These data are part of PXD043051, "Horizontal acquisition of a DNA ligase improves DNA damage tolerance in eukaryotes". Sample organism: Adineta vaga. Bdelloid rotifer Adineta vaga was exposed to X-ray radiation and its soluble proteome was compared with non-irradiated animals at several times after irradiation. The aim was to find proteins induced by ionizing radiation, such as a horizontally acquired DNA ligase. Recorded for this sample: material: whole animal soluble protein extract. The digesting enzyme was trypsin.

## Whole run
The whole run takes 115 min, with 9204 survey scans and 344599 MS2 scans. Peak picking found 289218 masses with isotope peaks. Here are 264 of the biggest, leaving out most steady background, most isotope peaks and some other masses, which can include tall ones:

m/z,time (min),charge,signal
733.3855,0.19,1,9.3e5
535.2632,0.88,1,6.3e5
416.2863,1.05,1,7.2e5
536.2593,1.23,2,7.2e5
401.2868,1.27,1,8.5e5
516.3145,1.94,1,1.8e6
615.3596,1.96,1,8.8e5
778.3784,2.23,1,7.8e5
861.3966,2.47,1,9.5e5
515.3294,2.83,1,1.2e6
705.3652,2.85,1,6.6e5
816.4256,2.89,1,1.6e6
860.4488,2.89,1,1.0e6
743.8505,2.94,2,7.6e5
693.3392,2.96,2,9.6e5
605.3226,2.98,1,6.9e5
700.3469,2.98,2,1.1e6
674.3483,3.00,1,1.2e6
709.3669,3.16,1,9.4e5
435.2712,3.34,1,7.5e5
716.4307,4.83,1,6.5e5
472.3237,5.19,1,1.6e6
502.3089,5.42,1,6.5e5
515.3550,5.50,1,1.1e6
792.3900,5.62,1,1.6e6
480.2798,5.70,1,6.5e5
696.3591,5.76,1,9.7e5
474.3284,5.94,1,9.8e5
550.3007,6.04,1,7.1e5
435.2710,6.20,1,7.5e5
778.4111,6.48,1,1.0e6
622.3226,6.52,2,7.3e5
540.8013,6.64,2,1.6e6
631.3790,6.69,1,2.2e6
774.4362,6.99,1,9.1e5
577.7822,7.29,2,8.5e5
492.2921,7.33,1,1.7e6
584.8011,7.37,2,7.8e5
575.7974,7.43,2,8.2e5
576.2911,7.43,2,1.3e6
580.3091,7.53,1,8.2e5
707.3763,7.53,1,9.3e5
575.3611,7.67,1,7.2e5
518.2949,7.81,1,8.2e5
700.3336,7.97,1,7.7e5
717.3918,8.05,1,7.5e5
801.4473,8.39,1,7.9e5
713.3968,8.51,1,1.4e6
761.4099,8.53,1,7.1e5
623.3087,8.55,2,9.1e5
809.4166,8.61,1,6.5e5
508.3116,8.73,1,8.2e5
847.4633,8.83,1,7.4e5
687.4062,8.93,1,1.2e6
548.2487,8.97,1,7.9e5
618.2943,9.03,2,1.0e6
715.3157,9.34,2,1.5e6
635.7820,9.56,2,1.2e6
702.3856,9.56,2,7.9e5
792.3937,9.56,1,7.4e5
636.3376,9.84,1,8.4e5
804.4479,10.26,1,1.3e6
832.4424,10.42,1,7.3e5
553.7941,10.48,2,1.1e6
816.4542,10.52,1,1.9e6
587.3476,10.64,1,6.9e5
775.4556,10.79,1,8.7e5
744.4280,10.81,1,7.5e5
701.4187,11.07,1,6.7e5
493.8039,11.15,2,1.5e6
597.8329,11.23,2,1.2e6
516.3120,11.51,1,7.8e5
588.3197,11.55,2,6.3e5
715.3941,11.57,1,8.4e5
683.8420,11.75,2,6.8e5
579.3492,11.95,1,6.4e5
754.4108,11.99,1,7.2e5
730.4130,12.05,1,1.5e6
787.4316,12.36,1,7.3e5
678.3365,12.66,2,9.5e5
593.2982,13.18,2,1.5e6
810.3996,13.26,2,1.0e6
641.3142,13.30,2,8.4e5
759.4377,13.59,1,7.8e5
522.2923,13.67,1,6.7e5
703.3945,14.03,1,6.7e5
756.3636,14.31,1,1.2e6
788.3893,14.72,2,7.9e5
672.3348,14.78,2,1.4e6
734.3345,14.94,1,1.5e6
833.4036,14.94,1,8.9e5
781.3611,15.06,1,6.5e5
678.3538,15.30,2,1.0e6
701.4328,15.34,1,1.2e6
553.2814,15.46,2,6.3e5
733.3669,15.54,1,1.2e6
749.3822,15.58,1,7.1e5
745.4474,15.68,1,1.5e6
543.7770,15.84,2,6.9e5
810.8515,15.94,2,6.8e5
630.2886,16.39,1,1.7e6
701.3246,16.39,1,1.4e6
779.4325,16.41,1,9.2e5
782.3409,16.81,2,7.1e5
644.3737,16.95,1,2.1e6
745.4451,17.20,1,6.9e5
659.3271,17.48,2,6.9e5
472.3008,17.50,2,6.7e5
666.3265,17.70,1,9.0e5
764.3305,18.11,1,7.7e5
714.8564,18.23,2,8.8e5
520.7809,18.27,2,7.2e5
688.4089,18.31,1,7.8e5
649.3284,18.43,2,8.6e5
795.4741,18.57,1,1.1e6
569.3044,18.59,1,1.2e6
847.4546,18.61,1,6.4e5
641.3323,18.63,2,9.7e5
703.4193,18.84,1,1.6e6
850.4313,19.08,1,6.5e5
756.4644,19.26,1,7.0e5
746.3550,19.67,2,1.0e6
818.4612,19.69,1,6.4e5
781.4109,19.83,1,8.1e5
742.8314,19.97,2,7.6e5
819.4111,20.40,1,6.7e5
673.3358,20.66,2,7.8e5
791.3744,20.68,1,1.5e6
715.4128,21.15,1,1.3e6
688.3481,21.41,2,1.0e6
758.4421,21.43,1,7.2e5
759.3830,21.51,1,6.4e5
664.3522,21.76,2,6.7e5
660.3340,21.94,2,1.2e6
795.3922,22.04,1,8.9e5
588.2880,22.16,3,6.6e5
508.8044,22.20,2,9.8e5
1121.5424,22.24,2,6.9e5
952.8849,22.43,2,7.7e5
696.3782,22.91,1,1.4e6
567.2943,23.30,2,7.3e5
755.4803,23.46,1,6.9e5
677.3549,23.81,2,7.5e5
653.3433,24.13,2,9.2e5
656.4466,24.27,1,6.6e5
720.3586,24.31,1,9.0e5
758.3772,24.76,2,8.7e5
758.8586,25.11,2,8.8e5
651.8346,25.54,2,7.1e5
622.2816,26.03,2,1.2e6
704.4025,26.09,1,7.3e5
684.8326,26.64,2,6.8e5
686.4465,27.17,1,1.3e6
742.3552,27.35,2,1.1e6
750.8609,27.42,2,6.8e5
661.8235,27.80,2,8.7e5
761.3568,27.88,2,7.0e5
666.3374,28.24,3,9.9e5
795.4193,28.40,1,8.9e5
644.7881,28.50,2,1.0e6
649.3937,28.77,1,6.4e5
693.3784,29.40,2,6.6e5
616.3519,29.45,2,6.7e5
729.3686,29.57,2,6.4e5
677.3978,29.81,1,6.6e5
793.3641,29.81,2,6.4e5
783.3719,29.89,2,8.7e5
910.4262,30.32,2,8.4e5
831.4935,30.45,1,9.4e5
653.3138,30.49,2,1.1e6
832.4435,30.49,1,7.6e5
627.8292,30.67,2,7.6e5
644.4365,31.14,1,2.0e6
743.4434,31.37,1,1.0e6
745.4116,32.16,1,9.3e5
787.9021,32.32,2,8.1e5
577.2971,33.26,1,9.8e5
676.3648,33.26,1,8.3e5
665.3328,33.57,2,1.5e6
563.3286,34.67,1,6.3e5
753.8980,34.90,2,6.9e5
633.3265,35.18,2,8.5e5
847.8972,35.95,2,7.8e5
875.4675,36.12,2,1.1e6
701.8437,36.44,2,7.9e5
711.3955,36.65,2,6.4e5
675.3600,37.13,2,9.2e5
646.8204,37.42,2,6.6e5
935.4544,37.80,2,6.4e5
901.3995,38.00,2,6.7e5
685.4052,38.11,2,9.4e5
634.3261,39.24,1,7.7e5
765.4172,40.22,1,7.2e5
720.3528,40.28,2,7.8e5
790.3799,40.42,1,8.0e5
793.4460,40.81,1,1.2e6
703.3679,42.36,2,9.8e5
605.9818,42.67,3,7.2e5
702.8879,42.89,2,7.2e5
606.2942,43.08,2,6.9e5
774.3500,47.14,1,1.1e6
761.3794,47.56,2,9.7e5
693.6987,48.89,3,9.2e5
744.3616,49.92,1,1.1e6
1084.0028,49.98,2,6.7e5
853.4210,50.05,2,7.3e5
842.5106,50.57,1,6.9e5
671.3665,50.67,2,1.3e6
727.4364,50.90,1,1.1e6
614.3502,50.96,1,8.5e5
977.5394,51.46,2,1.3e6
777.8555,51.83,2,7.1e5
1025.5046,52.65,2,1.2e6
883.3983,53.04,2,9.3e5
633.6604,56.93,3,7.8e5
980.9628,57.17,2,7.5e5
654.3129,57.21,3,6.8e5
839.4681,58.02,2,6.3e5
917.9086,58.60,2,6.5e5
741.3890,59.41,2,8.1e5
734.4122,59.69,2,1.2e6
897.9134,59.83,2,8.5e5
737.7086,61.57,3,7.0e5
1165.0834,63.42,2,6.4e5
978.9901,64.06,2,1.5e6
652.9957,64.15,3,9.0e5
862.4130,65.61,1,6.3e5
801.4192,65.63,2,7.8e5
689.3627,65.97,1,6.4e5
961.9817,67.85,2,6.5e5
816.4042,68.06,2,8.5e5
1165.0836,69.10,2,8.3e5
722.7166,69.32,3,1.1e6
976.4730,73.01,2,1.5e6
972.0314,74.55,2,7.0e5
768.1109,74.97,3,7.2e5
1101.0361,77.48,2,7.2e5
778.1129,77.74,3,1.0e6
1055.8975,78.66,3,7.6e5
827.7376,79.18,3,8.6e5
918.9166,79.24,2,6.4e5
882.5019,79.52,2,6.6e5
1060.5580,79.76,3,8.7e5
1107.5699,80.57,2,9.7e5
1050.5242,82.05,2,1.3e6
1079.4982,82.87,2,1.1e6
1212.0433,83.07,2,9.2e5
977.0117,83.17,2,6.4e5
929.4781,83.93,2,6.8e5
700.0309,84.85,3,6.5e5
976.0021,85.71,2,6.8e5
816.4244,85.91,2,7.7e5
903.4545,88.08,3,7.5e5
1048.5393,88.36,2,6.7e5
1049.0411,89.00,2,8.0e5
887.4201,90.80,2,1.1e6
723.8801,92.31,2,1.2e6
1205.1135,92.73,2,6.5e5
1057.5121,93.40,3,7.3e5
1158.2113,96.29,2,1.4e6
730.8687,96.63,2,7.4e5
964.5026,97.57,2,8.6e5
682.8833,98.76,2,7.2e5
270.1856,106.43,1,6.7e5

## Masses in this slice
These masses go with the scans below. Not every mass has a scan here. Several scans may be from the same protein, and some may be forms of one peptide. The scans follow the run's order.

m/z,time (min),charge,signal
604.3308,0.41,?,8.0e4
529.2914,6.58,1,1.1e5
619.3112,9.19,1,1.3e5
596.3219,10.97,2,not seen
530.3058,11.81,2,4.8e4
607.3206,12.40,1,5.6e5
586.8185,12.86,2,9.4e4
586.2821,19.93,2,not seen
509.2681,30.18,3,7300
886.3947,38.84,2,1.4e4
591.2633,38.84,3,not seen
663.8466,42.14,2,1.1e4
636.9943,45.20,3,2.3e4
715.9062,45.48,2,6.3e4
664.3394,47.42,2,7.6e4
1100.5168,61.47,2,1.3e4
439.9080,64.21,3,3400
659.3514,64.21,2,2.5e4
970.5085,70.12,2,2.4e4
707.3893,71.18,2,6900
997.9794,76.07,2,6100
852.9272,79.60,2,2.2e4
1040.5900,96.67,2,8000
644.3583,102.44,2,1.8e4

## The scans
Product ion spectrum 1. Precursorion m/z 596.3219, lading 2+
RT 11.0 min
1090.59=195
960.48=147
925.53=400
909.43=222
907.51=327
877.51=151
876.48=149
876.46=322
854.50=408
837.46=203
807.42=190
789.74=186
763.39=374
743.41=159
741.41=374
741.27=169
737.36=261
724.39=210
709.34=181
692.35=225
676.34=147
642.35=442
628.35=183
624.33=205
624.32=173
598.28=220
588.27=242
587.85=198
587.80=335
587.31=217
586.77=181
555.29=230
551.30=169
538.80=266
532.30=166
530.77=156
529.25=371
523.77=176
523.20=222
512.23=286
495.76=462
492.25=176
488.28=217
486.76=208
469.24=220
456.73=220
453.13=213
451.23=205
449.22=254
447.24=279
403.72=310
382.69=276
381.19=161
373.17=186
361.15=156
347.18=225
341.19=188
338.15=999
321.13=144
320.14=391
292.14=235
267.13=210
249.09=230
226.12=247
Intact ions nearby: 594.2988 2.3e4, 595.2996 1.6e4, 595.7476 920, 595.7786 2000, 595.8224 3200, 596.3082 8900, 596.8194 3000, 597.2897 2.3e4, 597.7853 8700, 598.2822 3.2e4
Best match: EHAIVIMNHK
Confidence: confident
From: Phospholipid/glycerol acyltransferase domain-containing protein (XAT740_LOCUS18603, A0A814PHN4, Adineta ricciae)
Marked peaks:
m/z 249.09: b2-H2O
m/z 320.14: b3-H2O
m/z 338.15: b3
m/z 381.19: y3-NH3
m/z 451.23: b4
m/z 512.23: y4-NH3
m/z 529.25: y4
m/z 532.30: b5-H2O
m/z 587.31: parent-H2O²⁺
m/z 587.80: parent-NH3²⁺
m/z 642.35: y5
m/z 724.39: y6-NH3
m/z 741.41: y6
m/z 837.46: y7-NH3
m/z 854.50: y7
m/z 925.53: y8

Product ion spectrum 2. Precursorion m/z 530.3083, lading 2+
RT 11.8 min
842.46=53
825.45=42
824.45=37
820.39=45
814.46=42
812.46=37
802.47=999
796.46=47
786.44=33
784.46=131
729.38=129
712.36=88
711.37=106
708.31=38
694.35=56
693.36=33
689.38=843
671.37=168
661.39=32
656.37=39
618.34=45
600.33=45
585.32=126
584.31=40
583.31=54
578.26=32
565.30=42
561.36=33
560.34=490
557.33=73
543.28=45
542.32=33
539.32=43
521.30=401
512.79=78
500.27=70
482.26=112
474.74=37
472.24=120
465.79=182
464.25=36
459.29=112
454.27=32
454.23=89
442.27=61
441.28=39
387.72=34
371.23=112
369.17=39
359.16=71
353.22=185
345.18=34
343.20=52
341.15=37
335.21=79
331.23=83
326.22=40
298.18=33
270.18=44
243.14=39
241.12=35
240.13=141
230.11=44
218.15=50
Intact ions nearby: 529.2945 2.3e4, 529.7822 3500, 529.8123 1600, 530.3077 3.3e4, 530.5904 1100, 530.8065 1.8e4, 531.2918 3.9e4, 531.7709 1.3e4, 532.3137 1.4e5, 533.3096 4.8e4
Best match: EKIETQLAK
Confidence: fairly confident
Runners-up: EKLETQLAK, doubtful
These differ only by I and L, which have the same mass.
From: L-2-hydroxyglutarate dehydrogenase, mitochondrial (XAT740_LOCUS32932, A0A815JLS2, Adineta ricciae)
Marked peaks for the leading candidate:
m/z 218.15: y2
m/z 230.11: int TQ
m/z 240.13: b2-H2O
m/z 241.12: b2-NH3
m/z 243.14: int IE
m/z 331.23: y3
m/z 341.15: int ETQ-H2O
m/z 343.20: int TQL
m/z 353.22: b3-H2O
m/z 359.16: int ETQ
m/z 371.23: b3
m/z 441.28: y4-H2O
m/z 442.27: y4-NH3
m/z 459.29: y4
m/z 465.79: y8²⁺
m/z 472.24: int IETQ
m/z 482.26: b4-H2O
m/z 500.27: b4
m/z 521.30: parent-H2O²⁺
m/z 542.32: y5-H2O
m/z 560.34: y5
m/z 583.31: b5-H2O
m/z 671.37: y6-H2O
m/z 689.38: y6
m/z 711.37: b6-H2O
m/z 729.38: b6
m/z 784.46: y7-H2O
m/z 802.47: y7
m/z 814.46: a7
m/z 824.45: b7-H2O
m/z 842.46: b7

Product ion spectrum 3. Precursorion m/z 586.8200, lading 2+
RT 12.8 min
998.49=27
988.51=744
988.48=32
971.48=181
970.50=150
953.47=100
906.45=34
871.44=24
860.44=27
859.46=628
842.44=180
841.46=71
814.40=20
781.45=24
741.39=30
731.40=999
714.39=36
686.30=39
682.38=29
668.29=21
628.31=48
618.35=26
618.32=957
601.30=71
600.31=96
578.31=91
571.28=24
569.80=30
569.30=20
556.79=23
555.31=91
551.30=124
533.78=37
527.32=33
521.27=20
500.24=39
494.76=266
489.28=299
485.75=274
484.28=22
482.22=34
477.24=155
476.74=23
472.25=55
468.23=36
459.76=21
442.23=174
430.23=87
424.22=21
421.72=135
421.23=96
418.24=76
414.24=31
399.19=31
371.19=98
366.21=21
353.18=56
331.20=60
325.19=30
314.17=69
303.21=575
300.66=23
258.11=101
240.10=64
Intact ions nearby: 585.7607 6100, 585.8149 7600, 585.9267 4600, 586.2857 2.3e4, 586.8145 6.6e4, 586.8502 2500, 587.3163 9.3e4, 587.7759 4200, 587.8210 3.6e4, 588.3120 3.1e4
Best match: AIEQIEADKR
Confidence: confident
From: L-2-hydroxyglutarate dehydrogenase, mitochondrial (XAT740_LOCUS32932, A0A815JLS2, Adineta ricciae)
Marked peaks:
m/z 240.10: int EQ-H2O
m/z 258.11: int EQ
m/z 300.66: y5-H2O²⁺
m/z 303.21: y2
m/z 314.17: b3
m/z 353.18: int IEQ-H2O
m/z 366.21: y6²⁺
m/z 371.19: int IEQ
m/z 414.24: a4
m/z 418.24: y3
m/z 421.23: y7-H2O²⁺
m/z 421.72: y7-NH3²⁺
m/z 424.22: b4-H2O
m/z 430.23: y7²⁺
m/z 442.23: b4
m/z 472.25: y4-NH3
m/z 484.28: int IEQI
m/z 485.75: y8-H2O²⁺
m/z 489.28: y4
m/z 494.76: y8²⁺
m/z 527.32: a5
m/z 551.30: y9²⁺
m/z 555.31: b5
m/z 600.31: y5-H2O
m/z 618.32: y5
m/z 731.40: y6
m/z 841.46: y7-H2O
m/z 842.44: y7-NH3
m/z 859.46: y7
m/z 970.50: y8-H2O
m/z 971.48: y8-NH3
m/z 988.51: y8

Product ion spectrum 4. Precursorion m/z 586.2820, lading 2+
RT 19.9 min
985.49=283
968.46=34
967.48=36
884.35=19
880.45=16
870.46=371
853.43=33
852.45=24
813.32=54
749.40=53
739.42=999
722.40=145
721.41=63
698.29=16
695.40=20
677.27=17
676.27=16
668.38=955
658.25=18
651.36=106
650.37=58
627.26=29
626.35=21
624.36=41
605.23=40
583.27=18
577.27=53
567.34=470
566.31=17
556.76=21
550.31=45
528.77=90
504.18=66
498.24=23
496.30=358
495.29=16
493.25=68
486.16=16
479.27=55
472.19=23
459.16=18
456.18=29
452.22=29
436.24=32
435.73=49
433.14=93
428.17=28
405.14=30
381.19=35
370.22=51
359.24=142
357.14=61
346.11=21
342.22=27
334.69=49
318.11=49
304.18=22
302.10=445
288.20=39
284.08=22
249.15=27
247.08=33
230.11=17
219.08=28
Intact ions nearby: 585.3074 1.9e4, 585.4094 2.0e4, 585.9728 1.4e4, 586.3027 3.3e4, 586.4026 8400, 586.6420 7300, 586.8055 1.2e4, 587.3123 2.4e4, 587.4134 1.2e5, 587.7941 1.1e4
Best match: DADMATAHALR
Confidence: confident
From: L-2-hydroxyglutarate dehydrogenase, mitochondrial (XAT740_LOCUS32932, A0A815JLS2, Adineta ricciae)
Marked peaks:
m/z 284.08: b3-H2O
m/z 288.20: y2
m/z 302.10: b3
m/z 318.11: int ADM
m/z 334.69: y6²⁺
m/z 342.22: y3-NH3
m/z 359.24: y3
m/z 370.22: y7²⁺
m/z 381.19: int ATAH
m/z 405.14: a4
m/z 433.14: b4
m/z 435.73: y8²⁺
m/z 479.27: y4-NH3
m/z 486.16: b5-H2O
m/z 493.25: y9²⁺
m/z 496.30: y4
m/z 504.18: b5
m/z 528.77: y10²⁺
m/z 550.31: y5-NH3
m/z 567.34: y5
m/z 577.27: parent-H2O²⁺
m/z 605.23: b6
m/z 650.37: y6-H2O
m/z 651.36: y6-NH3
m/z 658.25: b7-H2O
m/z 668.38: y6
m/z 676.27: b7
m/z 721.41: y7-H2O
m/z 722.40: y7-NH3
m/z 739.42: y7
m/z 813.32: b8
m/z 852.45: y8-H2O
m/z 853.43: y8-NH3
m/z 870.46: y8
m/z 884.35: b9
m/z 967.48: y9-H2O
m/z 968.46: y9-NH3
m/z 985.49: y9

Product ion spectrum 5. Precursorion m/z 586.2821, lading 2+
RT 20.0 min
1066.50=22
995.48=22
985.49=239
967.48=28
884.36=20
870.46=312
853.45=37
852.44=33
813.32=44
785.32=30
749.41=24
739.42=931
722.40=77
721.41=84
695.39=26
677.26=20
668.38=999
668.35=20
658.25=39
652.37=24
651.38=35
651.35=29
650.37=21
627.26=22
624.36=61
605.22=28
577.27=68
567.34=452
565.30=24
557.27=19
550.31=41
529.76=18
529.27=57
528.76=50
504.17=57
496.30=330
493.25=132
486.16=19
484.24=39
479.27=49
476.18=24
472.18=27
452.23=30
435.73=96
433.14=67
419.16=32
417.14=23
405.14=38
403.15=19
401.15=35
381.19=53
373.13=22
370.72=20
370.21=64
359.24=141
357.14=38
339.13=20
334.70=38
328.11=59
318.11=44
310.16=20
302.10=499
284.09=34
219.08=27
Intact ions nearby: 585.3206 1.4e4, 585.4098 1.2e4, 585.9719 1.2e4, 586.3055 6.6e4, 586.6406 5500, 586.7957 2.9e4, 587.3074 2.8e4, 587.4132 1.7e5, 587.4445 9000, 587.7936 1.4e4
Same precursor as scan 4 and at about the same time. The peaks in common include that scan's y6²⁺, y7, y7²⁺, y8, y8²⁺, y9, y9²⁺ and y10²⁺.
Best match: DADMATAHALR
Confidence: confident
From: L-2-hydroxyglutarate dehydrogenase, mitochondrial (XAT740_LOCUS32932, A0A815JLS2, Adineta ricciae)
Marked peaks:
m/z 284.09: b3-H2O
m/z 302.10: b3
m/z 318.11: int ADM
m/z 334.70: y6²⁺
m/z 359.24: y3
m/z 370.21: y7²⁺
m/z 381.19: int ATAH
m/z 405.14: a4
m/z 419.16: int DMAT
m/z 433.14: b4
m/z 435.73: y8²⁺
m/z 476.18: a5
m/z 479.27: y4-NH3
m/z 484.24: y9-H2O²⁺
m/z 486.16: b5-H2O
m/z 493.25: y9²⁺
m/z 496.30: y4
m/z 504.17: b5
m/z 528.76: y10²⁺
m/z 529.27: y10²⁺ isotope
m/z 550.31: y5-NH3
m/z 567.34: y5
m/z 577.27: parent-H2O²⁺
m/z 605.22: b6
m/z 650.37: y6-H2O
m/z 651.35: y6-NH3
m/z 658.25: b7-H2O
m/z 668.38: y6
m/z 721.41: y7-H2O
m/z 722.40: y7-NH3
m/z 739.42: y7
m/z 785.32: a8
m/z 813.32: b8
m/z 852.44: y8-H2O
m/z 870.46: y8
m/z 884.36: b9
m/z 967.48: y9-H2O
m/z 985.49: y9

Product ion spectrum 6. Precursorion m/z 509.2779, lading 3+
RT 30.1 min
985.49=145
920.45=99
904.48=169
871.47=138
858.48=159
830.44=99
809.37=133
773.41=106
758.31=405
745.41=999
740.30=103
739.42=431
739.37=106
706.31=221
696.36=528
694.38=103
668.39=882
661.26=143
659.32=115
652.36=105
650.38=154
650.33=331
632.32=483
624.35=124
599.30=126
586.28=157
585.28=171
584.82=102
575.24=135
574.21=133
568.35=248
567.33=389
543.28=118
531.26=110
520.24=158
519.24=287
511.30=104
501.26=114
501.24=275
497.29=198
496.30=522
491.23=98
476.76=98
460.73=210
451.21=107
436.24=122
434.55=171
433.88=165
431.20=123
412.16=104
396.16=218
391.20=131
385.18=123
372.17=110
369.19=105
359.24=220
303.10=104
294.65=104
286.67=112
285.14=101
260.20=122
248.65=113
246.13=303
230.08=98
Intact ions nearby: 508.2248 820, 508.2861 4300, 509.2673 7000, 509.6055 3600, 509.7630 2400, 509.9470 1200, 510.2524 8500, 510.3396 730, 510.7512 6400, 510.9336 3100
Against scan 5, the neutral mass is about 354.26 Da heavier. Recurring here: scan 5's y3, y4, y5, y6, y7 and y9.
Best match: LLKDADMATAHALR
Confidence: confident
From: L-2-hydroxyglutarate dehydrogenase, mitochondrial (XAT740_LOCUS32932, A0A815JLS2, Adineta ricciae)
Marked peaks:
m/z 359.24: y3
m/z 496.30: y4
m/z 567.33: y5
m/z 586.28: y11²⁺
m/z 650.33: y12²⁺
m/z 650.38: y6-H2O
m/z 668.39: y6
m/z 739.42: y7
m/z 985.49: y9

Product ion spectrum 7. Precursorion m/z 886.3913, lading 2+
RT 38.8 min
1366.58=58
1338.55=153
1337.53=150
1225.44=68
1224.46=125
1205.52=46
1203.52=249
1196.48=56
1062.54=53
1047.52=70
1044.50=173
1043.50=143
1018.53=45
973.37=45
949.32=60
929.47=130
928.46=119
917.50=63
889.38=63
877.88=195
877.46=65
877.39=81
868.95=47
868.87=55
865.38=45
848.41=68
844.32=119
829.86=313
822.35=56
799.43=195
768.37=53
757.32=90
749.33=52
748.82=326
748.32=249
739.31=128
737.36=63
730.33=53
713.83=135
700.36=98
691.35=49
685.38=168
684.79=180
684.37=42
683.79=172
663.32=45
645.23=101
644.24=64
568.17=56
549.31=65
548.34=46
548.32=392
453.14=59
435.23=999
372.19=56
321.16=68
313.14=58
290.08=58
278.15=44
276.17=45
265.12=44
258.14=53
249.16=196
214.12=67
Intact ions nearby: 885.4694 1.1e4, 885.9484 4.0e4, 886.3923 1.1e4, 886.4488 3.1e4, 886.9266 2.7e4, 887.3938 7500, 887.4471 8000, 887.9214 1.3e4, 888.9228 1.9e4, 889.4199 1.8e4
Best match: IYEYC(cam)DENHLPYR
Confidence: confident
From: a variant or close relative of L-2-hydroxyglutarate dehydrogenase, mitochondrial (XAT740_LOCUS32932, A0A815JLS2, Adineta ricciae)
Marked peaks:
m/z 249.16: a2
m/z 321.16: y2-NH3
m/z 435.23: y3
m/z 453.14: int EYC(cam)
m/z 548.32: y4
m/z 568.17: int EYC(cam)D
m/z 683.79: y10²⁺
m/z 685.38: y5
m/z 739.31: y11-H2O²⁺
m/z 748.32: y11²⁺
m/z 748.82: y11²⁺ isotope
m/z 799.43: y6
m/z 829.86: y12²⁺
m/z 844.32: b6
m/z 877.39: parent-H2O²⁺
m/z 877.88: parent-NH3²⁺
m/z 928.46: y7
m/z 973.37: b7
m/z 1043.50: y8
m/z 1044.50: y8 isotope
m/z 1203.52: y9
m/z 1224.46: b9
m/z 1337.53: b10
m/z 1338.55: b10 isotope
m/z 1366.58: y10

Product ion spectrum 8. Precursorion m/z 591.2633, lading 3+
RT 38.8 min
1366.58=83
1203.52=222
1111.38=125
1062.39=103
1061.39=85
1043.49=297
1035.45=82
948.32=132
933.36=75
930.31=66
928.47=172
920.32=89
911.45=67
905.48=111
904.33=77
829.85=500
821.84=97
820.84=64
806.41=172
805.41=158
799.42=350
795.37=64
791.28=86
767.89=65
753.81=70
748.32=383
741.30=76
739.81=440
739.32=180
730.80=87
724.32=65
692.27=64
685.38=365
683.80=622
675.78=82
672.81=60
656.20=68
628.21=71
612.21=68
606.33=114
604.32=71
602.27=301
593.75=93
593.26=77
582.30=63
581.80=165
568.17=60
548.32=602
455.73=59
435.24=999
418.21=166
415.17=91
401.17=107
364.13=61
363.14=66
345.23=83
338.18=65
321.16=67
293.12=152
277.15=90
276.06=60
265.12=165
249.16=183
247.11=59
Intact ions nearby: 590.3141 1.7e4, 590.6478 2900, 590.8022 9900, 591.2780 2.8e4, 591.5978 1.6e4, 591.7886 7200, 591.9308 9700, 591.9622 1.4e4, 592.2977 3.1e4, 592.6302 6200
The same neutral mass as scan 7, at another charge and at about the same time. Recurring here: scan 7's y6, y7, y8, y9, y10, y10²⁺, y11²⁺ and y12²⁺.
Best match: IYEYC(cam)DENHLPYR
Confidence: confident
From: a variant or close relative of L-2-hydroxyglutarate dehydrogenase, mitochondrial (XAT740_LOCUS32932, A0A815JLS2, Adineta ricciae)
Marked peaks:
m/z 249.16: a2
m/z 265.12: int YE-CO
m/z 276.06: int C(cam)D
m/z 277.15: b2
m/z 293.12: int YE
m/z 321.16: y2-NH3
m/z 338.18: y2
m/z 418.21: y3-NH3
m/z 435.24: y3
m/z 455.73: y7-H2O²⁺
m/z 548.32: y4
m/z 568.17: int EYC(cam)D
m/z 593.26: y9-H2O²⁺
m/z 593.75: y9-NH3²⁺
m/z 602.27: y9²⁺
m/z 683.80: y10²⁺
m/z 685.38: y5
m/z 739.32: y11-H2O²⁺
m/z 739.81: y11-NH3²⁺
m/z 748.32: y11²⁺
m/z 799.42: y6
m/z 820.84: y12-H2O²⁺
m/z 829.85: y12²⁺
m/z 928.47: y7
m/z 1043.49: y8
m/z 1203.52: y9
m/z 1366.58: y10

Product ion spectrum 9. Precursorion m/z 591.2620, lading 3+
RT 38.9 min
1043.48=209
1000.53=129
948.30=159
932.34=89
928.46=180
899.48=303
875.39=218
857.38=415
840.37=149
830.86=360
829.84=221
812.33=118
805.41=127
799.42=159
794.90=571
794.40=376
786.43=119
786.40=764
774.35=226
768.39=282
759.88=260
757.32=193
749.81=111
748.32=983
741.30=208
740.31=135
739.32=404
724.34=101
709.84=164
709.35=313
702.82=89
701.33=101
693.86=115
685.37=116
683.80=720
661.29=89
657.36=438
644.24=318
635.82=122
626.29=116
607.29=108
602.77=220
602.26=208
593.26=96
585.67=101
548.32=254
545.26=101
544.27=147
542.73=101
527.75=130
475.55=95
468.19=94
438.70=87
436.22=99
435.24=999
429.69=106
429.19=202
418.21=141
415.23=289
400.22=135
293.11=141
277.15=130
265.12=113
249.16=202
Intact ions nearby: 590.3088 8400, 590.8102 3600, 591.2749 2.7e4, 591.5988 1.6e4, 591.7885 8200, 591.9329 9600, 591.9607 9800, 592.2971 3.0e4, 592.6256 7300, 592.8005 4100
The same neutral mass as scan 7, in a different charge state and at about the same time. Shared peaks include scan 7's y4, y5, y6, y7, y8, y10²⁺, y11²⁺ and y12²⁺.
Best match: IYEYC(cam)DENHLPYR
Confidence: confident
From: a variant or close relative of L-2-hydroxyglutarate dehydrogenase, mitochondrial (XAT740_LOCUS32932, A0A815JLS2, Adineta ricciae)
Marked peaks:
m/z 249.16: a2
m/z 277.15: b2
m/z 400.22: y6²⁺
m/z 418.21: y3-NH3
m/z 435.24: y3
m/z 548.32: y4
m/z 593.26: y9-H2O²⁺
m/z 602.26: y9²⁺
m/z 602.77: y9²⁺ isotope
m/z 683.80: y10²⁺
m/z 685.37: y5
m/z 739.32: y11-H2O²⁺
m/z 748.32: y11²⁺
m/z 799.42: y6
m/z 829.84: y12²⁺
m/z 928.46: y7
m/z 1043.48: y8

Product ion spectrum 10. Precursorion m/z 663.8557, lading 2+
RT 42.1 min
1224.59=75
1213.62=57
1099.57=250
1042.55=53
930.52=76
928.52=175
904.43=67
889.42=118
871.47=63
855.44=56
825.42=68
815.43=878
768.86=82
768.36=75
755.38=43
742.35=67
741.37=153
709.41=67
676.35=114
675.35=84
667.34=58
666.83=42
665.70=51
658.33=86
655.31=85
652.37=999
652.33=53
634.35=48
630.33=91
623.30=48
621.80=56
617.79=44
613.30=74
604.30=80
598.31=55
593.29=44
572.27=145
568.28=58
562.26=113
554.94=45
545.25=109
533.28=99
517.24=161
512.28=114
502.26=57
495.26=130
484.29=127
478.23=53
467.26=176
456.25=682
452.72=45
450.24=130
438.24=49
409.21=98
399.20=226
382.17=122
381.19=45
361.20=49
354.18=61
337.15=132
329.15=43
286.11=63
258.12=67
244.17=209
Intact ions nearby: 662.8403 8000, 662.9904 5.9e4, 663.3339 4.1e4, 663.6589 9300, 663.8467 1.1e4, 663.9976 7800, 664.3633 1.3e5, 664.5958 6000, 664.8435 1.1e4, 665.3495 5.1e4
Best match: INGNIYPVPDPK
Confidence: confident
From: L-2-hydroxyglutarate dehydrogenase, mitochondrial (XAT740_LOCUS32932, A0A815JLS2, Adineta ricciae)
Marked peaks:
m/z 244.17: y2
m/z 286.11: int NGN
m/z 381.19: b4-H2O
m/z 382.17: b4-NH3
m/z 399.20: b4
m/z 409.21: int PVPD
m/z 456.25: y4
m/z 484.29: a5
m/z 495.26: b5-NH3
m/z 512.28: b5
m/z 598.31: y11-H2O²⁺
m/z 634.35: y6-H2O
m/z 652.37: y6
m/z 675.35: b6
m/z 755.38: b7-NH3
m/z 815.43: y7
m/z 871.47: b8
m/z 928.52: y8
m/z 1042.55: y9
m/z 1099.57: y10
m/z 1213.62: y11

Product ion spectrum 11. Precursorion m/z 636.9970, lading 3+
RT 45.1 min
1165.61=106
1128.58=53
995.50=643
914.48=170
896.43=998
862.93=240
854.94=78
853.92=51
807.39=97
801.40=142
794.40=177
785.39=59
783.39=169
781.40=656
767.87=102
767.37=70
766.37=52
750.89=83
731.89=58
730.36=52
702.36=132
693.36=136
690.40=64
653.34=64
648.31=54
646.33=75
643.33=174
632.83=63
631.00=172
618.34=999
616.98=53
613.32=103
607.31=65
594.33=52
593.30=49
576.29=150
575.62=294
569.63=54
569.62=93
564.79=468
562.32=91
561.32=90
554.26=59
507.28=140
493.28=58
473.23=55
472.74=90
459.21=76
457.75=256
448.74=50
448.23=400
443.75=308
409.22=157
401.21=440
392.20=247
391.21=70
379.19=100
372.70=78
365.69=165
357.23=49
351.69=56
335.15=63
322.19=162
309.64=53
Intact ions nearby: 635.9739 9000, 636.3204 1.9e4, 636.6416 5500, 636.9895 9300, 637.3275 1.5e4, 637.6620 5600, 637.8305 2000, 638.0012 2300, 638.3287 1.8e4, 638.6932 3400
Best match: AIHSPHTGIVDYGLLC(cam)R
Confidence: confident
From: L-2-hydroxyglutarate dehydrogenase, mitochondrial (XAT740_LOCUS32932, A0A815JLS2, Adineta ricciae)
Marked peaks:
m/z 322.19: b3
m/z 335.15: y2
m/z 372.70: b7²⁺
m/z 391.21: y6²⁺
m/z 392.20: b8-H2O²⁺
m/z 401.21: b8²⁺
m/z 409.22: b4
m/z 448.23: y3
m/z 448.74: b9-H2O²⁺
m/z 457.75: b9²⁺
m/z 459.21: int HSPH
m/z 507.28: b10²⁺
m/z 561.32: y4
m/z 564.79: b11²⁺
m/z 575.62: y15³⁺
m/z 618.34: y5
m/z 631.00: parent-H2O³⁺
m/z 643.33: b6
m/z 646.33: b12²⁺
m/z 693.36: y12-H2O²⁺
m/z 702.36: y12²⁺
m/z 750.89: y13²⁺
m/z 781.40: y6
m/z 783.39: b8-H2O
m/z 785.39: y14-H2O²⁺
m/z 794.40: y14²⁺
m/z 801.40: b8
m/z 853.92: y15-H2O²⁺
m/z 862.93: y15²⁺
m/z 896.43: y7
m/z 914.48: b9
m/z 995.50: y8
m/z 1128.58: b11
m/z 1165.61: y10

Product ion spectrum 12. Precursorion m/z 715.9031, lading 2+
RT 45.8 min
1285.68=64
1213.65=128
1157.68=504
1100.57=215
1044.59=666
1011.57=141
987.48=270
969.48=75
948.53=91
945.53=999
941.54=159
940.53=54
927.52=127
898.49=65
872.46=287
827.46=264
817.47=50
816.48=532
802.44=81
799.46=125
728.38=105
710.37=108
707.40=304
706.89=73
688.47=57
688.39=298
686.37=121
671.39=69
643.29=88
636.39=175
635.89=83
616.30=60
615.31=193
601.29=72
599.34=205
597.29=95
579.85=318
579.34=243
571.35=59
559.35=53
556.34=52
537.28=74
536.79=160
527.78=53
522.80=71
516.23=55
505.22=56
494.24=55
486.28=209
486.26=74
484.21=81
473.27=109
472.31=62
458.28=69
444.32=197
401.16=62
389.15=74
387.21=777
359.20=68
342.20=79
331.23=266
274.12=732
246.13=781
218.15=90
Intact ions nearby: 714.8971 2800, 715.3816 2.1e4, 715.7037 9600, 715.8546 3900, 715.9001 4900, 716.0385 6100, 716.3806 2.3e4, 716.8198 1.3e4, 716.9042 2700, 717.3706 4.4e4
Best match: C(cam)LLVEKEDILAK
Confidence: confident
From: L-2-hydroxyglutarate dehydrogenase, mitochondrial (XAT740_LOCUS32932, A0A815JLS2, Adineta ricciae)
Marked peaks:
m/z 218.15: y2
m/z 246.13: a2
m/z 274.12: b2
m/z 331.23: y3
m/z 342.20: int LVE
m/z 359.20: a3
m/z 387.21: b3
m/z 444.32: y4
m/z 458.28: a4
m/z 473.27: y8²⁺
m/z 486.26: int VEKE
m/z 486.28: b4
m/z 494.24: b8²⁺
m/z 522.80: y9²⁺
m/z 559.35: y5
m/z 579.34: y10²⁺
m/z 579.85: y10²⁺ isotope
m/z 615.31: b5
m/z 635.89: y11²⁺
m/z 688.39: y6
m/z 706.89: parent-H2O²⁺
m/z 707.40: parent-NH3²⁺
m/z 799.46: y7-NH3
m/z 816.48: y7
m/z 872.46: b7
m/z 927.52: y8-H2O
m/z 945.53: y8
m/z 969.48: b8-H2O
m/z 987.48: b8
m/z 1044.59: y9
m/z 1100.57: b9
m/z 1157.68: y10
m/z 1213.65: b10

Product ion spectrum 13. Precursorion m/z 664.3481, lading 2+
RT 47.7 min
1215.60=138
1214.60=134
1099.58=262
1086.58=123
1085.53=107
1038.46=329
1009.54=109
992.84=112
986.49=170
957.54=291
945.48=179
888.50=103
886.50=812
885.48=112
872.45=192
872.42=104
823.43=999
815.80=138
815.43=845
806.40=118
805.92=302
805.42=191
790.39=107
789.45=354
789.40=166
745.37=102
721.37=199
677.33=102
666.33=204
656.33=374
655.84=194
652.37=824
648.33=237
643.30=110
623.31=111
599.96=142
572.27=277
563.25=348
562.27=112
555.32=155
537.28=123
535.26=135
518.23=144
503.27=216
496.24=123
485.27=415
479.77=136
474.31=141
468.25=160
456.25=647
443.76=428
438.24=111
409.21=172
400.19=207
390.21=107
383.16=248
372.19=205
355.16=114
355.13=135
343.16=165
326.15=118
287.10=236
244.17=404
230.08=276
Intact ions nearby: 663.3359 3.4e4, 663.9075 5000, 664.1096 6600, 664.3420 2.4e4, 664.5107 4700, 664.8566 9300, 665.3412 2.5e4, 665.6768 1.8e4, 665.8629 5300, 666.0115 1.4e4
Compared with scan 10, this peptide measures about 0.98 Da heavier. The peaks in common include that scan's y2, y4, y6, y7 and y10. Shifted by that mass: scan 10's b4 to 400.19, b8 to 872.45, y11 to 1214.60.
Best match: IN(deam)GNIYPVPDPK
Confidence: confident
From: L-2-hydroxyglutarate dehydrogenase, mitochondrial (XAT740_LOCUS32932, A0A815JLS2, Adineta ricciae)
Marked peaks:
m/z 244.17: y2
m/z 287.10: int N(deam)GN
m/z 372.19: a4
m/z 383.16: b4-NH3
m/z 400.19: b4
m/z 409.21: int PVPD
m/z 438.24: y4-H2O
m/z 456.25: y4
m/z 496.24: b5-NH3
m/z 555.32: y5
m/z 652.37: y6
m/z 655.84: parent-NH3²⁺
m/z 815.43: y7
m/z 872.45: b8
m/z 1099.58: y10
m/z 1214.60: y11
m/z 1215.60: y11 isotope

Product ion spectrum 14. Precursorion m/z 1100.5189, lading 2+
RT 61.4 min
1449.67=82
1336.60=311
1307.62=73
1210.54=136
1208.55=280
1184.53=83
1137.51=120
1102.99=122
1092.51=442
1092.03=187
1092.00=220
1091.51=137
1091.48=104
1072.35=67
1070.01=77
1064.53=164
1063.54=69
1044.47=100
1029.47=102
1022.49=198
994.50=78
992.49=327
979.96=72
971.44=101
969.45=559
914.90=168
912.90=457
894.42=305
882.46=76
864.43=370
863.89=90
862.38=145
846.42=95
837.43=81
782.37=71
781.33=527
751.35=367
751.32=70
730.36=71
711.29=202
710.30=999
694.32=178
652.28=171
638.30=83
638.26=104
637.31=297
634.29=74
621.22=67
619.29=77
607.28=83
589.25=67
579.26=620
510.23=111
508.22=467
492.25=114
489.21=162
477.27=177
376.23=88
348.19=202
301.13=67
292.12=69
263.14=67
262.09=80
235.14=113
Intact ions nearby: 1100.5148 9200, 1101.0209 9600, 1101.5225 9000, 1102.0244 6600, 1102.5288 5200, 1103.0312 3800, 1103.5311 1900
Best match: YVITC(cam)GGLQADQLAMAC(cam)GGSK
Confidence: confident
From: L-2-hydroxyglutarate dehydrogenase, mitochondrial (XAT740_LOCUS32932, A0A815JLS2, Adineta ricciae)
Marked peaks:
m/z 235.14: a2
m/z 262.09: int TC(cam)
m/z 263.14: b2
m/z 348.19: y4
m/z 376.23: b3
m/z 477.27: b4
m/z 508.22: y5
m/z 579.26: y6
m/z 619.29: b5-H2O
m/z 637.31: b5
m/z 694.32: b6
m/z 710.30: y7
m/z 751.35: b7
m/z 781.33: y8
m/z 782.37: y16²⁺
m/z 846.42: b8-H2O
m/z 862.38: y17²⁺
m/z 864.43: b8
m/z 894.42: y9
m/z 912.90: y18²⁺
m/z 969.45: y19²⁺
m/z 992.49: b9
m/z 1022.49: y10
m/z 1063.54: b10
m/z 1091.51: parent-H2O²⁺
m/z 1092.00: parent-NH3²⁺
m/z 1092.51: parent-NH3²⁺ isotope
m/z 1137.51: y11
m/z 1208.55: y12
m/z 1336.60: y13
m/z 1449.67: y14

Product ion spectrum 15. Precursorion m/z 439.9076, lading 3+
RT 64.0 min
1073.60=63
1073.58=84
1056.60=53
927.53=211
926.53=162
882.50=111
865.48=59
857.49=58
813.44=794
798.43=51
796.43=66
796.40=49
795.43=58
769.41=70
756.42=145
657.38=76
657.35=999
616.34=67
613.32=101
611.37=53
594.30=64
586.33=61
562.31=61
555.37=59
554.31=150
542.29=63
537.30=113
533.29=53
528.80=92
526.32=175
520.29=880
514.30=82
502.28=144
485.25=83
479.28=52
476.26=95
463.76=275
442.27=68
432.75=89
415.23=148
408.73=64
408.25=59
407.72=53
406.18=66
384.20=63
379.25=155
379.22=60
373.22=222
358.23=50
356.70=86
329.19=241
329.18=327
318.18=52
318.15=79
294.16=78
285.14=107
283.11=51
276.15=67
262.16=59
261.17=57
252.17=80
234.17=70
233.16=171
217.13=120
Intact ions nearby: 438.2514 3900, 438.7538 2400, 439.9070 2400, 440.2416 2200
Best match: FPFLGVHFTPR
Confidence: confident
From: L-2-hydroxyglutarate dehydrogenase, mitochondrial (XAT740_LOCUS32932, A0A815JLS2, Adineta ricciae)
Marked peaks:
m/z 217.13: a2
m/z 285.14: int HF
m/z 294.16: int GVH
m/z 318.18: int FLG
m/z 329.18: y5²⁺
m/z 373.22: y3
m/z 384.20: int VHF
m/z 463.76: y8²⁺
m/z 485.25: int VHFT
m/z 502.28: y4-H2O
m/z 514.30: int PFLGV
m/z 520.29: y4
m/z 537.30: y9²⁺
m/z 562.31: b5
m/z 657.35: y5
m/z 756.42: y6
m/z 795.43: y7-H2O
m/z 796.40: y7-NH3
m/z 798.43: b7
m/z 813.44: y7
m/z 926.53: y8
m/z 1073.58: y9

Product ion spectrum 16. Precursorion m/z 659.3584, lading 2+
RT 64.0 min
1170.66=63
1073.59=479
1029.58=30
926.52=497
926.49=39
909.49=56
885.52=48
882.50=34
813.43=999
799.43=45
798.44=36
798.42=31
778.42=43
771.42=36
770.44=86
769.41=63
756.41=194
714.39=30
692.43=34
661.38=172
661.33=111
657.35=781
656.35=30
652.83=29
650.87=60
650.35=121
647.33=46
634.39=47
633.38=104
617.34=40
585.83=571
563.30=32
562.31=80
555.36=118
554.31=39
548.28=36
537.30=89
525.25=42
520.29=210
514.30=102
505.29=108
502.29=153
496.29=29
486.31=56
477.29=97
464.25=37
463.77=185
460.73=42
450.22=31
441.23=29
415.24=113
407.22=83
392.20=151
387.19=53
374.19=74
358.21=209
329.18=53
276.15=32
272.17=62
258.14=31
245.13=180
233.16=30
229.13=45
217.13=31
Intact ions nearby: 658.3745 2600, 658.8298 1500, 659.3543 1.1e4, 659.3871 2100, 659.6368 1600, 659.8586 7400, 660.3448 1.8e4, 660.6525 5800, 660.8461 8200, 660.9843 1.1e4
Same neutral mass as scan 15, at another charge and at about the same time. Shared peaks include that scan's y5, y5²⁺, y6, y7, y8, y8²⁺, y9 and y9²⁺.
Best match: FPFLGVHFTPR
Confidence: confident
From: L-2-hydroxyglutarate dehydrogenase, mitochondrial (XAT740_LOCUS32932, A0A815JLS2, Adineta ricciae)
Marked peaks:
m/z 217.13: a2
m/z 245.13: b2
m/z 272.17: y2
m/z 329.18: y5²⁺
m/z 358.21: int PFL
m/z 374.19: b3-H2O
m/z 392.20: b3
m/z 407.22: y7²⁺
m/z 415.24: int PFLG
m/z 441.23: int GVHF
m/z 463.77: y8²⁺
m/z 464.25: b8-H2O²⁺
m/z 477.29: a4
m/z 505.29: b4
m/z 514.30: int PFLGV
m/z 520.29: y4
m/z 537.30: y9²⁺
m/z 562.31: b5
m/z 563.30: b10-H2O²⁺
m/z 585.83: y10²⁺
m/z 633.38: a6
m/z 650.35: parent-H2O²⁺
m/z 657.35: y5
m/z 661.38: b6
m/z 756.41: y6
m/z 770.44: a7
m/z 798.42: b7
m/z 813.43: y7
m/z 909.49: y8-NH3
m/z 926.52: y8
m/z 1073.59: y9
m/z 1170.66: y10

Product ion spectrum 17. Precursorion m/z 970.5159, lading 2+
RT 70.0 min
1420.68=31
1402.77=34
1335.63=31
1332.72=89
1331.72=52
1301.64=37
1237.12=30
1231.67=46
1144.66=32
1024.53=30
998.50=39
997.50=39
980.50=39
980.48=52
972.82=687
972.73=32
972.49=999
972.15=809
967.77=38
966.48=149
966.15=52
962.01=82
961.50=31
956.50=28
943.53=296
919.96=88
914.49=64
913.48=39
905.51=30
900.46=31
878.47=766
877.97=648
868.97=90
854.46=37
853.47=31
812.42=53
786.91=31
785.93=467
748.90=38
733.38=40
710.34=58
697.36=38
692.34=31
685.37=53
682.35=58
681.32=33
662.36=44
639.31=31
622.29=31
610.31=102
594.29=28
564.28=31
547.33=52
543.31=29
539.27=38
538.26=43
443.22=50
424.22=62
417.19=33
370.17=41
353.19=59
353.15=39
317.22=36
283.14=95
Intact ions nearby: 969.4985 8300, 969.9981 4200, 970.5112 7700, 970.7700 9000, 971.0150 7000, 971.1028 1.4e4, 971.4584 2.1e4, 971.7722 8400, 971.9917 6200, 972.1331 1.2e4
Best match: NAPSPAATSSLPIADMVVAK
Confidence: confident
From: a variant or close relative of L-2-hydroxyglutarate dehydrogenase, mitochondrial (XAT740_LOCUS32932, A0A815JLS2, Adineta ricciae)
Marked peaks:
m/z 283.14: b3
m/z 317.22: y3
m/z 353.15: b4-NH3
m/z 370.17: b4
m/z 424.22: int PSPAA
m/z 538.26: b6
m/z 547.33: y5
m/z 662.36: y6
m/z 682.35: a8
m/z 692.34: b8-H2O
m/z 710.34: b8
m/z 733.38: y7
m/z 785.93: y16²⁺
m/z 868.97: y18-H2O²⁺
m/z 877.97: y18²⁺
m/z 878.47: y18²⁺ isotope
m/z 913.48: y19²⁺
m/z 943.53: y9
m/z 961.50: parent-H2O²⁺
m/z 962.01: parent-NH3²⁺
m/z 980.48: b11-NH3
m/z 997.50: b11
m/z 998.50: b11 isotope
m/z 1331.72: y13
m/z 1402.77: y14

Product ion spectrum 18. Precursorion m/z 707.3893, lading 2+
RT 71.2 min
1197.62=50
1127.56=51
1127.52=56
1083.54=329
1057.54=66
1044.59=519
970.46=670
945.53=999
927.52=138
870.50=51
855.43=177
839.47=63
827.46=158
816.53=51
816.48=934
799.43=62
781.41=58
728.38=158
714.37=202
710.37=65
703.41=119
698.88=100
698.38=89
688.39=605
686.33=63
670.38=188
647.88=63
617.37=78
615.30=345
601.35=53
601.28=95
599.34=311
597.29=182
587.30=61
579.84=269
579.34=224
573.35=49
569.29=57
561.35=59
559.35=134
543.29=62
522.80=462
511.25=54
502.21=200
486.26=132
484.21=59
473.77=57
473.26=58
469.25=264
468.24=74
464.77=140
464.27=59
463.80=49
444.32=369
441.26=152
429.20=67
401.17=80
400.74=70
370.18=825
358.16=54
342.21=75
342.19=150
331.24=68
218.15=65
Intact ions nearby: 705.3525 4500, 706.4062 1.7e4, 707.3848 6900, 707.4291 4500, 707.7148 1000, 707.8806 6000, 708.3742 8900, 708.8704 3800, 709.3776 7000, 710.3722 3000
Compared with scan 12, the neutral mass is about 17.03 Da lighter. Recurring here: that scan's y5, y6, y7, y8, y8²⁺, y9, y9²⁺ and y10²⁺. Shifted by that mass: scan 12's b3 to 370.18, b4 to 469.25, b7 to 855.43, b8 to 970.46, b9 to 1083.54.
Best match: C(pyrocam)LLVEKEDILAK
Confidence: leaning
From: L-2-hydroxyglutarate dehydrogenase, mitochondrial (XAT740_LOCUS32932, A0A815JLS2, Adineta ricciae), if the peptide is right
Marked peaks:
m/z 218.15: y2
m/z 331.24: y3
m/z 342.19: a3
m/z 342.21: int LVE
m/z 358.16: int EDI
m/z 370.18: b3
m/z 441.26: a4
m/z 444.32: y4
m/z 464.27: y8-H2O²⁺
m/z 469.25: b4
m/z 473.26: y8²⁺
m/z 486.26: int VEKE
m/z 502.21: int EKED
m/z 522.80: y9²⁺
m/z 559.35: y5
m/z 579.34: y10²⁺
m/z 579.84: y10²⁺ isotope
m/z 670.38: y6-H2O
m/z 688.39: y6
m/z 698.38: parent-H2O²⁺
m/z 698.88: parent-NH3²⁺
m/z 816.48: y7
m/z 855.43: b7
m/z 927.52: y8-H2O
m/z 945.53: y8
m/z 970.46: b8
m/z 1044.59: y9
m/z 1083.54: b9

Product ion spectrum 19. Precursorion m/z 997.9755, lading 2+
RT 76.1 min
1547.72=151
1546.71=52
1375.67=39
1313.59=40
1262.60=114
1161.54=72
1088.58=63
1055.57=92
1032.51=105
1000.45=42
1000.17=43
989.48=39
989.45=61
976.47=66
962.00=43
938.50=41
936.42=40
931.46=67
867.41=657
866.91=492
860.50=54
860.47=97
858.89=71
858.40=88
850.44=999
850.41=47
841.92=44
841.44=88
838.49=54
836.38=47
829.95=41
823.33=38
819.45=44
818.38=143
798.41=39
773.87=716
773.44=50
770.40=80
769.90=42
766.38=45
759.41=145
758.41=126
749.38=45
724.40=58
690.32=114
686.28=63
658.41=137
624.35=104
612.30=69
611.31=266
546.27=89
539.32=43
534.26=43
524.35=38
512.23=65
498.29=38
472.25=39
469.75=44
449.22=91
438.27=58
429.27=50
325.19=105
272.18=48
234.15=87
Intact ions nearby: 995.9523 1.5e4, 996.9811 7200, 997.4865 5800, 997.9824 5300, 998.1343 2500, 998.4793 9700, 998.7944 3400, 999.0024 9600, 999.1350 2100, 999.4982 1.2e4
Best match: AM(ox)IAVTETERGSHYGEAR at M+1
Confidence: tentative
From: Phospholipid/glycerol acyltransferase domain-containing protein (XAT740_LOCUS18603, A0A814PHN4, Adineta ricciae), if the peptide is right
Marked peaks:
m/z 438.27: b5-CH4SO
m/z 539.32: b6-CH4SO
m/z 858.40: y8-H2O
m/z 1032.51: y9
m/z 1161.54: y10
m/z 1262.60: b12

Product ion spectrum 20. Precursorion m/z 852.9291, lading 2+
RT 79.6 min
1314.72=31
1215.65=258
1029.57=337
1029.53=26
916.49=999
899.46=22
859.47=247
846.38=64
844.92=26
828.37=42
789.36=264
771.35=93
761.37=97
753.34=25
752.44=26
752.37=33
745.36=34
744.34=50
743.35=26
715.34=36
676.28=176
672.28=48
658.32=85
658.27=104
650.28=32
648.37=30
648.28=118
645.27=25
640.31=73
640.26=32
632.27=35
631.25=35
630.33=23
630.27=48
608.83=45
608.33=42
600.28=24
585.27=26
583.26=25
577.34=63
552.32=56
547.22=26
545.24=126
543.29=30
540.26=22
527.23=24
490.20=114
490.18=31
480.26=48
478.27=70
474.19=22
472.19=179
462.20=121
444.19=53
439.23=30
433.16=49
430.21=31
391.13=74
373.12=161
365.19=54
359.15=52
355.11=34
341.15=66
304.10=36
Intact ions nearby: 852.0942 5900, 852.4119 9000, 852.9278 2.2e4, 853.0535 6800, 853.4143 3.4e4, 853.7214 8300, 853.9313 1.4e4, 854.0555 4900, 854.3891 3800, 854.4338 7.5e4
Best match: MDGSVWLGPNAVLSMK
Confidence: confident
From: L-2-hydroxyglutarate dehydrogenase, mitochondrial (XAT740_LOCUS32932, A0A815JLS2, Adineta ricciae)
Marked peaks:
m/z 304.10: b3
m/z 359.15: int DGSV
m/z 365.19: y3
m/z 373.12: b4-H2O
m/z 391.13: b4
m/z 430.21: int GSVW
m/z 462.20: a5
m/z 472.19: b5-H2O
m/z 478.27: y4
m/z 490.20: b5
m/z 577.34: y5
m/z 608.33: y11²⁺
m/z 608.83: y11²⁺ isotope
m/z 648.28: a6
m/z 648.37: y6
m/z 658.27: b6-H2O
m/z 676.28: b6
m/z 761.37: a7
m/z 771.35: b7-H2O
m/z 789.36: b7
m/z 828.37: b8-H2O
m/z 846.38: b8
m/z 859.47: y8
m/z 899.46: y9-NH3
m/z 916.49: y9
m/z 1029.57: y10
m/z 1215.65: y11
m/z 1314.72: y12

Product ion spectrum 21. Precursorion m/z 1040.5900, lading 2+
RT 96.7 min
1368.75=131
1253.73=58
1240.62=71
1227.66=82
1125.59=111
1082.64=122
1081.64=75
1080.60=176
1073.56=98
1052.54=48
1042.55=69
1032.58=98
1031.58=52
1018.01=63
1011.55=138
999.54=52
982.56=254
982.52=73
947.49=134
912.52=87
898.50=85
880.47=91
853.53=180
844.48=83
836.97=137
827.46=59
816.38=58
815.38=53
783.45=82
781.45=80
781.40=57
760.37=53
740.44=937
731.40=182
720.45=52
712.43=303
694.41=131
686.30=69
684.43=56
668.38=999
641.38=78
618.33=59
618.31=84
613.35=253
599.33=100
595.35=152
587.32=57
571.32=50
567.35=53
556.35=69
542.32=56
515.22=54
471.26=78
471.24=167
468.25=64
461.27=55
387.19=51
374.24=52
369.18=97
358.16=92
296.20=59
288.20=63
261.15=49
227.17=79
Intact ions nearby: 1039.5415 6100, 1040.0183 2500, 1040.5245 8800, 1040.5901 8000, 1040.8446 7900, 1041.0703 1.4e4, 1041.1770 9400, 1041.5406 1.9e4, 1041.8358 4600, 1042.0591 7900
Best match: ADLLSLVDATVEIPQAGVIR
Confidence: fairly confident
From: Phospholipid/glycerol acyltransferase domain-containing protein (XAT740_LOCUS18603, A0A814PHN4, Adineta ricciae)
Marked peaks:
m/z 288.20: y2
m/z 387.19: int VDAT
m/z 468.25: int EIPQ
m/z 595.35: b6-H2O
m/z 613.35: b6
m/z 694.41: b7-H2O
m/z 712.43: b7
m/z 740.44: y7
m/z 827.46: b8
m/z 853.53: y8
m/z 880.47: b9-H2O
m/z 898.50: b9
m/z 982.56: y9
m/z 999.54: b10
m/z 1031.58: parent-H2O²⁺
m/z 1080.60: b11-H2O
m/z 1081.64: y10
m/z 1227.66: b12
m/z 1253.73: y12
m/z 1368.75: y13

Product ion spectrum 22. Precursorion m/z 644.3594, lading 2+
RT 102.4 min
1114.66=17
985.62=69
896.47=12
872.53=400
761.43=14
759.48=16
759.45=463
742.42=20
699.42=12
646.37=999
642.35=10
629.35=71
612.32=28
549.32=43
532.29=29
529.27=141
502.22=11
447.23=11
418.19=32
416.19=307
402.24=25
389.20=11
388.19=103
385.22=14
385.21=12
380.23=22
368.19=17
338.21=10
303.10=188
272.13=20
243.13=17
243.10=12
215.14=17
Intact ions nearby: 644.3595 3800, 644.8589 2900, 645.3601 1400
Best match: (ac)-MEILLPFLNR
Confidence: confident
From: Phospholipid/glycerol acyltransferase domain-containing protein (XAT740_LOCUS18603, A0A814PHN4, Adineta ricciae)
Marked peaks:
m/z 215.14: int EI-CO
m/z 243.13: int EI
m/z 272.13: y2-NH3
m/z 303.10: b2
m/z 380.23: y6²⁺
m/z 385.22: y3-NH3
m/z 388.19: a3
m/z 402.24: y3
m/z 416.19: b3
m/z 529.27: b4
m/z 532.29: y4-NH3
m/z 549.32: y4
m/z 629.35: y5-NH3
m/z 642.35: b5
m/z 646.37: y5
m/z 742.42: y6-NH3
m/z 759.45: y6
m/z 872.53: y7
m/z 985.62: y8
m/z 1114.66: y9

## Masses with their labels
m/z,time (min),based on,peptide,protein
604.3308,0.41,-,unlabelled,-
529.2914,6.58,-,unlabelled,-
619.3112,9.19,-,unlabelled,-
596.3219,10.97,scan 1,EHAIVIMNHK,Phospholipid/glycerol acyltransferase domain-containing protein (A0A814PHN4)
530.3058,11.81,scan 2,EKIETQLAK,"L-2-hydroxyglutarate dehydrogenase, mitochondrial (A0A815JLS2)"
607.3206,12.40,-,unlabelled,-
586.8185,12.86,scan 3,AIEQIEADKR,"L-2-hydroxyglutarate dehydrogenase, mitochondrial (A0A815JLS2)"
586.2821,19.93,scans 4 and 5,DADMATAHALR,"L-2-hydroxyglutarate dehydrogenase, mitochondrial (A0A815JLS2)"
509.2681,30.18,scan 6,LLKDADMATAHALR,"L-2-hydroxyglutarate dehydrogenase, mitochondrial (A0A815JLS2)"
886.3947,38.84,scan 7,IYEYC(cam)DENHLPYR,"a variant or close relative of L-2-hydroxyglutarate dehydrogenase, mitochondrial (A0A815JLS2)"
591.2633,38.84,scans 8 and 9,IYEYC(cam)DENHLPYR,"a variant or close relative of L-2-hydroxyglutarate dehydrogenase, mitochondrial (A0A815JLS2)"
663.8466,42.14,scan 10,INGNIYPVPDPK,"L-2-hydroxyglutarate dehydrogenase, mitochondrial (A0A815JLS2)"
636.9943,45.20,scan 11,AIHSPHTGIVDYGLLC(cam)R,"L-2-hydroxyglutarate dehydrogenase, mitochondrial (A0A815JLS2)"
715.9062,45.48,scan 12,C(cam)LLVEKEDILAK,"L-2-hydroxyglutarate dehydrogenase, mitochondrial (A0A815JLS2)"
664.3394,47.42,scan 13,IN(deam)GNIYPVPDPK,"L-2-hydroxyglutarate dehydrogenase, mitochondrial (A0A815JLS2)"
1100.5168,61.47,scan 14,YVITC(cam)GGLQADQLAMAC(cam)GGSK,"L-2-hydroxyglutarate dehydrogenase, mitochondrial (A0A815JLS2)"
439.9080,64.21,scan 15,FPFLGVHFTPR,"L-2-hydroxyglutarate dehydrogenase, mitochondrial (A0A815JLS2)"
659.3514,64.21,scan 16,FPFLGVHFTPR,"L-2-hydroxyglutarate dehydrogenase, mitochondrial (A0A815JLS2)"
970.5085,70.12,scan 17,NAPSPAATSSLPIADMVVAK,"a variant or close relative of L-2-hydroxyglutarate dehydrogenase, mitochondrial (A0A815JLS2)"
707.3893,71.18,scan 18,C(pyrocam)LLVEKEDILAK (uncertain),"L-2-hydroxyglutarate dehydrogenase, mitochondrial (A0A815JLS2), if the peptide is right"
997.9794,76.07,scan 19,AM(ox)IAVTETERGSHYGEAR at M+1 (only a guess),"Phospholipid/glycerol acyltransferase domain-containing protein (A0A814PHN4), if the peptide is right"
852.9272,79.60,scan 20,MDGSVWLGPNAVLSMK,"L-2-hydroxyglutarate dehydrogenase, mitochondrial (A0A815JLS2)"
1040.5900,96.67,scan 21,ADLLSLVDATVEIPQAGVIR,Phospholipid/glycerol acyltransferase domain-containing protein (A0A814PHN4)
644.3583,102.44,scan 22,(ac)-MEILLPFLNR,Phospholipid/glycerol acyltransferase domain-containing protein (A0A814PHN4)

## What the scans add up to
- Scans 1, 21 and 22: 3 peptides of Phospholipid/glycerol acyltransferase domain-containing protein (XAT740_LOCUS18603, A0A814PHN4, Adineta ricciae). These scans cover residues 1-10, 1388-1407 and 1468-1477 of its 2130 residues. Scan 19 may belong here too.
- Scans 2, 3, 4, 5, 6, 7, 8, 9, 10, 11, 12, 13, 14, 15, 16, 17 and 20: 12 peptides of L-2-hydroxyglutarate dehydrogenase, mitochondrial (XAT740_LOCUS32932, A0A815JLS2, Adineta ricciae) or of its close relatives. Scan 18 may belong here too.